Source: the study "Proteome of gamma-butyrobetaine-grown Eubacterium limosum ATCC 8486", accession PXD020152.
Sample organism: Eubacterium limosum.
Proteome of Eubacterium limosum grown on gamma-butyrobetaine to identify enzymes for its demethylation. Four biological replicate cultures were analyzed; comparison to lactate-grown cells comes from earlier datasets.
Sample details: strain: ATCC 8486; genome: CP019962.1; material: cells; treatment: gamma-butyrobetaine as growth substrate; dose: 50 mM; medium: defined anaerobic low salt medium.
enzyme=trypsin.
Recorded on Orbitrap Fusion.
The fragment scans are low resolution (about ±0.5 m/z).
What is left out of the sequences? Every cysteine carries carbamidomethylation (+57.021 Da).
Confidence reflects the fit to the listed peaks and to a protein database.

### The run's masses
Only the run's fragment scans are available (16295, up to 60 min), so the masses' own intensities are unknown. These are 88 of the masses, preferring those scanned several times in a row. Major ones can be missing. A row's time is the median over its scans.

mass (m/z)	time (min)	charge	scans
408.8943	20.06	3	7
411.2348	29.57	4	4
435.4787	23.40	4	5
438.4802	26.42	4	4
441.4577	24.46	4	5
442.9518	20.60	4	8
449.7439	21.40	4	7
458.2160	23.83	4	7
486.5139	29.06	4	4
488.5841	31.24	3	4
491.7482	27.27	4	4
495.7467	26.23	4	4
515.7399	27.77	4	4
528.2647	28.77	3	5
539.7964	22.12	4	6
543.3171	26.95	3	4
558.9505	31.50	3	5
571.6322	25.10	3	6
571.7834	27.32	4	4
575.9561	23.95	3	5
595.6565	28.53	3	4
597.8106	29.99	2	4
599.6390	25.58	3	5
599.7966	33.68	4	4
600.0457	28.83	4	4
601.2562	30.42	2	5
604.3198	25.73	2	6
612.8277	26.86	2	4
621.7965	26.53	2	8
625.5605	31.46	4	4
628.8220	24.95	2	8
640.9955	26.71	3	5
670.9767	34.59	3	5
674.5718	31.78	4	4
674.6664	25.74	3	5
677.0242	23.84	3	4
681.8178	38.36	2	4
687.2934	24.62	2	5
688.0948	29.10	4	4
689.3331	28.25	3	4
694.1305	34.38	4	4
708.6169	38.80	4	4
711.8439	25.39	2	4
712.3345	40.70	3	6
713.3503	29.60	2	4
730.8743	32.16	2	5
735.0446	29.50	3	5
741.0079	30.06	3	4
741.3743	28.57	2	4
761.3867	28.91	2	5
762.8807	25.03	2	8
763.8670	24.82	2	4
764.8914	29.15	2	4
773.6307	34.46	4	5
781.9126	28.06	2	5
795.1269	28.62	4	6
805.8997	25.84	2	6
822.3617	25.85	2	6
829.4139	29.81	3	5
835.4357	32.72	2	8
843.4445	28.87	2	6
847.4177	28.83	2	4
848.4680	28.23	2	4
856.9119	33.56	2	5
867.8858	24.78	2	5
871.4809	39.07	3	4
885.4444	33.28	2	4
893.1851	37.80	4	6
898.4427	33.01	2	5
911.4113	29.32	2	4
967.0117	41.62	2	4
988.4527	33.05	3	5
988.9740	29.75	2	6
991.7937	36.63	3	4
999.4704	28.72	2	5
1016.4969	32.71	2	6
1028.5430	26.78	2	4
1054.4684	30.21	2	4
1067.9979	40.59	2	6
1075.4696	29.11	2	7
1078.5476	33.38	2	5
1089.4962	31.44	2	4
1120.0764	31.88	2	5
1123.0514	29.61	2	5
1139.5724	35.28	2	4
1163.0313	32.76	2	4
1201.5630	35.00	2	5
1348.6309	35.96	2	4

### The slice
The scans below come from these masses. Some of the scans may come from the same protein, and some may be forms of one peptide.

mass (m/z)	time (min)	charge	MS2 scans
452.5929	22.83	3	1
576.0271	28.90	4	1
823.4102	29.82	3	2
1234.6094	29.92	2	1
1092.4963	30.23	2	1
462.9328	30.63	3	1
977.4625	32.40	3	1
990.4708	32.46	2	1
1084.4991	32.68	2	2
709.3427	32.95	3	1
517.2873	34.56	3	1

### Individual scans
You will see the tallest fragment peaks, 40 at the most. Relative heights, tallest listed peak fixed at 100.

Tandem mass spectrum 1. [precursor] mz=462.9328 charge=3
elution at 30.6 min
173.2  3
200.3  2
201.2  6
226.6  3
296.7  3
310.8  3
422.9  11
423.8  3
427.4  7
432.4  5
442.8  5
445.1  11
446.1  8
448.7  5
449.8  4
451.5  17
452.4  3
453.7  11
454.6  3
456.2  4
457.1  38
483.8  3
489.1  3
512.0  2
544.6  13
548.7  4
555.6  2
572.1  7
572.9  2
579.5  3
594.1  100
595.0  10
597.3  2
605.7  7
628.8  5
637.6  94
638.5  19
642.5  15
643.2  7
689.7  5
Possible identities:
* LSVNEVKDILEK: 99%
From: NADH-quinone oxidoreductase subunit E (B2M23_11915, A0AAC9QV83)
Interpreted peaks: 173.2 is a2; 201.2 is b2; 422.9 is y7++; 457.1 is p-H2O+++; 544.6 is y9++; 594.1 is y10++; 637.6 is y11++; 642.5 is b6

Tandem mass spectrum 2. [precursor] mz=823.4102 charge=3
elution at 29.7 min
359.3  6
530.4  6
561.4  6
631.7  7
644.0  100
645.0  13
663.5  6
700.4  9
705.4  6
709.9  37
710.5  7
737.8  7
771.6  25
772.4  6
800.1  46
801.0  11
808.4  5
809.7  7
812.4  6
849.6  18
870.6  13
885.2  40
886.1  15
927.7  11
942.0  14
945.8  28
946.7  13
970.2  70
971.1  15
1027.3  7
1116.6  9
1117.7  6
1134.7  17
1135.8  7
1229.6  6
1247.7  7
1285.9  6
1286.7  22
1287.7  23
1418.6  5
Possible identities:
* VTDTLGLAVGDTTEDGKFSVDATR: 90%
From: NADH-quinone oxidoreductase subunit E (B2M23_11915, A0AAC9QV83)
Interpreted peaks: 530.4 is b5; 561.4 is y5; 663.5 is y12++; 700.4 is b7; 771.6 is b8 or y14++; 800.1 is y15++; 849.6 is y16++; 870.6 is b9; 885.2 is y17++; 927.7 is b10; 945.8 is b19-H2O++; 970.2 is y19++; 1134.7 is y22++

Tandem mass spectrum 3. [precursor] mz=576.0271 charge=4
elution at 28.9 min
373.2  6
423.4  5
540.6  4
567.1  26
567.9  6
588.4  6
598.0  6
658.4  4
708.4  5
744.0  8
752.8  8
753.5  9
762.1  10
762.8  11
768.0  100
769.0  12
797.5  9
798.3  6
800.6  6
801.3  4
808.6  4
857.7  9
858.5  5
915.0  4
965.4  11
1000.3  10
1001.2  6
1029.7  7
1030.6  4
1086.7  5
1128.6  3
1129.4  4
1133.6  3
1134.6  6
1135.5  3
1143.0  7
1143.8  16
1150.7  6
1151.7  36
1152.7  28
Possible identities: none found

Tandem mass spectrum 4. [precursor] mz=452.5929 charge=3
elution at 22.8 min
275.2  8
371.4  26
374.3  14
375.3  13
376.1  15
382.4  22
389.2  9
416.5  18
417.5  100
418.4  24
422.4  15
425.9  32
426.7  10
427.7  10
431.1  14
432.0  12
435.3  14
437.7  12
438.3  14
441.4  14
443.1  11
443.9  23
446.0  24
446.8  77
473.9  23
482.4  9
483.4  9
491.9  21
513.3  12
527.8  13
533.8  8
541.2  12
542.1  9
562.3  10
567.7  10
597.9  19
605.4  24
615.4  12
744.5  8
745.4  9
Possible identities:
* QREVVEQIVQK: 99%
From: Cell envelope-related transcriptional attenuator domain-containing protein (B2M23_07210, A0AAC9QTE0)
Interpreted peaks: 275.2 is y2; 371.4 is b6++; 374.3 is y3; 422.4 is y7++; 435.3 is b7++; 446.8 is p-H2O+++; 491.9 is b8++; 513.3 is b4; 541.2 is b9++; 605.4 is b10++ or y10-H2O++; 615.4 is y5; 744.5 is y6

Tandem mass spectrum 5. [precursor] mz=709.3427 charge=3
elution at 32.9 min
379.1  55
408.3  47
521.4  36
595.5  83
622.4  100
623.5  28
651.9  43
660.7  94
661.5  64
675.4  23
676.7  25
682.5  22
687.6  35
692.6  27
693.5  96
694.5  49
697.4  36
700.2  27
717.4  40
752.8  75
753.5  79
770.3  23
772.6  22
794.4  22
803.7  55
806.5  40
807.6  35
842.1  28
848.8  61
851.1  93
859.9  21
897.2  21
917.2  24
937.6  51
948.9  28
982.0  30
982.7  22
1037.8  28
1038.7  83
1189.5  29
Possible identities:
* DDVDGDRSDTIMIATLNFK: 99%
From: Cell envelope-related transcriptional attenuator domain-containing protein (B2M23_07210, A0AAC9QTE0)
Interpreted peaks: 408.3 is y3; 521.4 is y4; 595.5 is b11++; 622.4 is y5; 623.5 is y5 iso1; 651.9 is b12-H2O++; 660.7 is b12++; 675.4 is y6-H2O; 693.5 is y6; 694.5 is y6 iso1; 717.4 is b13++; 752.8 is b14++; 794.4 is b15-H2O++; 803.7 is b15++; 806.5 is y7; 851.1 is b16-H2O++; 859.9 is b16++; 917.2 is b17++; 937.6 is y8; 948.9 is y17++; 1189.5 is b11

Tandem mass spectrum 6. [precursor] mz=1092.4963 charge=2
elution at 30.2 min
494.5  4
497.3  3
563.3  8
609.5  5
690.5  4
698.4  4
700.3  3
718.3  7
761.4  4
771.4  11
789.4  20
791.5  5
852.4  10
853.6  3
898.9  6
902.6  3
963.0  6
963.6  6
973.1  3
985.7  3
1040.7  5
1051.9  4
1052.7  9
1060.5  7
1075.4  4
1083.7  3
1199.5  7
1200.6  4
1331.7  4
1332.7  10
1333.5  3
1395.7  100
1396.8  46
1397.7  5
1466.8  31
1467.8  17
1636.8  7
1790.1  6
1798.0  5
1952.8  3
Possible identities:
* CVGACGLAPVM[+15.9949]SINEDVYGR: 99%
From: NADH-quinone oxidoreductase subunit E (B2M23_11915, A0AAC9QV83)
Interpreted peaks: 494.5 is y4; 609.5 is y5; 690.5 is a7; 698.4 is y12++; 700.3 is b7-H2O; 718.3 is b7; 761.4 is a8; 771.4 is b8-H2O; 789.4 is b8; 852.4 is y7; 853.6 is y7 iso1; 898.9 is y16++; 963.0 is y18++; 985.7 is b10; 1052.7 is y9; 1083.7 is p-H2O++; 1199.5 is y10; 1200.6 is y10 iso1; 1332.7 is b13; 1333.5 is b13 iso1; 1395.7 is y12; 1396.8 is y12 iso1; 1466.8 is y13; 1467.8 is y13 iso1; 1636.8 is y15; 1952.8 is b18

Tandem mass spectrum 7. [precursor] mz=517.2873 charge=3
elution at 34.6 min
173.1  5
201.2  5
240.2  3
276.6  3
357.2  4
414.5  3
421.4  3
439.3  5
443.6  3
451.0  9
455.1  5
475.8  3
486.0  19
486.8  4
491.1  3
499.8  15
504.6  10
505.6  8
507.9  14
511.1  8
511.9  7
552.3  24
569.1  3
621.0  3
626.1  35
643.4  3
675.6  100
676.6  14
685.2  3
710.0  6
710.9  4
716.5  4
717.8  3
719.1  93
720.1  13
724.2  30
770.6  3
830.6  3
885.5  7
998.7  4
Against scan 1, the neutral mass is about 163.06 Da heavier. The peaks in common include scan 1's b2. Shifted by that mass, divided by the ion's charge: that scan's y7++ to 504.6 (y8++ here), y9++ to 626.1 (y10++ here), y10++ to 675.6 (y11++ here), y11++ to 719.1 (y12++ here).
Possible identities:
* LSVNEVKDILEKY: 99%
From: NADH-quinone oxidoreductase subunit E (B2M23_11915, A0AAC9QV83)
Interpreted peaks: 173.1 is a2; 201.2 is b2; 421.4 is y3-H2O; 439.3 is y3; 443.6 is b8++; 451.0 is y11+++; 455.1 is y7++; 499.8 is b9++; 504.6 is y8++; 552.3 is y4; 569.1 is y9++; 621.0 is b11++; 626.1 is y10++; 675.6 is y11++; 685.2 is b12++; 710.0 is y12-H2O++; 719.1 is y12++; 770.6 is b7; 885.5 is b8; 998.7 is b9

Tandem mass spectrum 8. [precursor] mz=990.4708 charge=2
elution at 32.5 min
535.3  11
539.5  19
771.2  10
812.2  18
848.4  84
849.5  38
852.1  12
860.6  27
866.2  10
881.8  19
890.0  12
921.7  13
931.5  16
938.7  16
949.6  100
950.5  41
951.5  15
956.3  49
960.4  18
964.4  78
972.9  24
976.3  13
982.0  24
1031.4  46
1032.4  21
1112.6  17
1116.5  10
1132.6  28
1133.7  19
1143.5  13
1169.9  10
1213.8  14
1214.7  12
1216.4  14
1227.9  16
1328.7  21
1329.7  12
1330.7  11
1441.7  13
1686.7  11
Possible identities:
* FLYDIDTYTPTDQLM[+15.9949]K: 99%
From: Cell envelope-related transcriptional attenuator domain-containing protein (B2M23_07210, A0AAC9QTE0)
Interpreted peaks: 535.3 is y4; 539.5 is b4; 848.4 is y7; 849.5 is y7 iso1; 860.6 is y14++; 931.5 is y8-H2O; 949.6 is y8; 950.5 is y8 iso1; 1031.4 is b8; 1032.4 is b8 iso1; 1112.6 is y9; 1132.6 is b9; 1133.7 is b9 iso1; 1213.8 is y10; 1214.7 is y10 iso1; 1328.7 is y11; 1329.7 is y11 iso1; 1330.7 is b11; 1441.7 is y12

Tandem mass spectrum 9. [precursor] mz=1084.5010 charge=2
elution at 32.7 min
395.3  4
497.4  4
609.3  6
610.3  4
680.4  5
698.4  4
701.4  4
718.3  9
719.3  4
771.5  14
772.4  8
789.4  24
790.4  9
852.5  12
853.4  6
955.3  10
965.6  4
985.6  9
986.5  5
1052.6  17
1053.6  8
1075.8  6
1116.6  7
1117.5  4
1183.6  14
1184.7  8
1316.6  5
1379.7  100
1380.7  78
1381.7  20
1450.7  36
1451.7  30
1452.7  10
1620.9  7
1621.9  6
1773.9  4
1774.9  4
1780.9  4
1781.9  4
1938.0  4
Against scan 6, the neutral mass is about 15.99 Da lighter. Recurring here: that scan's b7, b8, b10, y5, y7 and y9. Moved by the same mass: that scan's b13 to 1316.6, y10 to 1183.6, y12 to 1379.7, y13 to 1450.7, y15 to 1620.9.
Possible identities:
* CVGACGLAPVMSINEDVYGR: 99%
From: NADH-quinone oxidoreductase subunit E (B2M23_11915, A0AAC9QV83)
Interpreted peaks: 395.3 is y3; 609.3 is y5; 701.4 is b7-NH3; 718.3 is b7; 719.3 is b7 iso1; 771.5 is b8-H2O; 772.4 is b8-H2O iso1; 789.4 is b8; 790.4 is b8 iso1; 852.5 is y7; 853.4 is y7 iso1; 955.3 is y18++; 965.6 is y8; 985.6 is b10; 986.5 is b10 iso1; 1052.6 is y9; 1053.6 is y9 iso1; 1075.8 is p-H2O++; 1116.6 is b11; 1117.5 is b11 iso1; 1183.6 is y10; 1184.7 is y10 iso1; 1316.6 is b13; 1379.7 is y12; 1380.7 is y12 iso1; 1450.7 is y13; 1451.7 is y13 iso1; 1620.9 is y15; 1621.9 is y15 iso1; 1773.9 is b17; 1774.9 is b17 iso1; 1780.9 is y16; 1781.9 is y16 iso1

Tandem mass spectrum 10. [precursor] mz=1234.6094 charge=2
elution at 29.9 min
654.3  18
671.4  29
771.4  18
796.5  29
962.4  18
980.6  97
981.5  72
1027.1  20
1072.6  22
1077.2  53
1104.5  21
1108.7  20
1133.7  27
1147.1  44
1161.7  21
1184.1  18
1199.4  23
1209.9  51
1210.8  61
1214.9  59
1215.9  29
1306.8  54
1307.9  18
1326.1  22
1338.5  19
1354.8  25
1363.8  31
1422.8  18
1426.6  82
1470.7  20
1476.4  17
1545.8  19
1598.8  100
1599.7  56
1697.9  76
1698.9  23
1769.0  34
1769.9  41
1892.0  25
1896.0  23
Possible identities:
* VTDTLGLAVGDTTEDGKFSVDATR: 90%
From: NADH-quinone oxidoreductase subunit E (B2M23_11915, A0AAC9QV83)
Interpreted peaks: 771.4 is b8 or y14++; 980.6 is y9; 981.5 is y9 iso1; 1077.2 is y21++; 1426.6 is y13; 1545.8 is b16; 1598.8 is y15; 1599.7 is y15 iso1; 1697.9 is y16; 1698.9 is y16 iso1; 1769.0 is y17; 1769.9 is y17 iso1

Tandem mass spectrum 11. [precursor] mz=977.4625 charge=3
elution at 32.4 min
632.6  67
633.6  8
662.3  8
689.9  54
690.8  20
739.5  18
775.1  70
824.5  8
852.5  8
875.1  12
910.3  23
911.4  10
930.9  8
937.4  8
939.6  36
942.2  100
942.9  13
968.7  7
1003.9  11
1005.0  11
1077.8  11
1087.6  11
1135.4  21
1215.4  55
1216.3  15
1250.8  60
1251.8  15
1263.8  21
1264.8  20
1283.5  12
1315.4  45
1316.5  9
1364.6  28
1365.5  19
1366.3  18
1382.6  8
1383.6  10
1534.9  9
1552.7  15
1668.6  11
Possible identities:
* AMVEACDFEETVAVDPGQIHITQDVR: 99%
From: DUF2284 domain-containing protein (B2M23_01425, A0AAC9W1V9)
Interpreted peaks: 632.6 is y11++; 662.3 is b6; 689.9 is y12++; 739.5 is y13++; 775.1 is y14++; 824.5 is y15++; 875.1 is y16++; 910.3 is y24+++; 939.6 is y17++; 1003.9 is y18++; 1077.8 is y19++; 1135.4 is y20++; 1215.4 is y21++; 1250.8 is y22++; 1263.8 is y11; 1264.8 is y11 iso1; 1283.5 is b11; 1315.4 is y23++; 1364.6 is b12-H2O or y24++; 1382.6 is b12; 1552.7 is b14

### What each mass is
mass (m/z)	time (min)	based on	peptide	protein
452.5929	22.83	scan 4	QREVVEQIVQK	Cell envelope-related transcriptional attenuator domain-containing protein (A0AAC9QTE0)
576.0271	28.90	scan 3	unlabelled	-
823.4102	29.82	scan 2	VTDTLGLAVGDTTEDGKFSVDATR	NADH-quinone oxidoreductase subunit E (A0AAC9QV83)
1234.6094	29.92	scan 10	VTDTLGLAVGDTTEDGKFSVDATR	NADH-quinone oxidoreductase subunit E (A0AAC9QV83)
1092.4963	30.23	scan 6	CVGACGLAPVM[+15.9949]SINEDVYGR	NADH-quinone oxidoreductase subunit E (A0AAC9QV83)
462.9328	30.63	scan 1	LSVNEVKDILEK	NADH-quinone oxidoreductase subunit E (A0AAC9QV83)
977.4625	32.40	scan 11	AMVEACDFEETVAVDPGQIHITQDVR	DUF2284 domain-containing protein (A0AAC9W1V9)
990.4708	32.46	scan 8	FLYDIDTYTPTDQLM[+15.9949]K	Cell envelope-related transcriptional attenuator domain-containing protein (A0AAC9QTE0)
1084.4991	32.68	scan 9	CVGACGLAPVMSINEDVYGR	NADH-quinone oxidoreductase subunit E (A0AAC9QV83)
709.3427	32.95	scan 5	DDVDGDRSDTIMIATLNFK	Cell envelope-related transcriptional attenuator domain-containing protein (A0AAC9QTE0)
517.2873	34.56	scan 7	LSVNEVKDILEKY	NADH-quinone oxidoreductase subunit E (A0AAC9QV83)

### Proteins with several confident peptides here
- Scans 1, 2, 6, 7, 9 and 10: 4 peptides of NADH-quinone oxidoreductase subunit E (B2M23_11915, A0AAC9QV83). These scans cover residues 111-167 of its 167 residues.
- Scans 4, 5 and 8: 3 peptides of Cell envelope-related transcriptional attenuator domain-containing protein (B2M23_07210, A0AAC9QTE0). These scans cover residues 65-83, 221-231 and 312-327 of its 373 residues.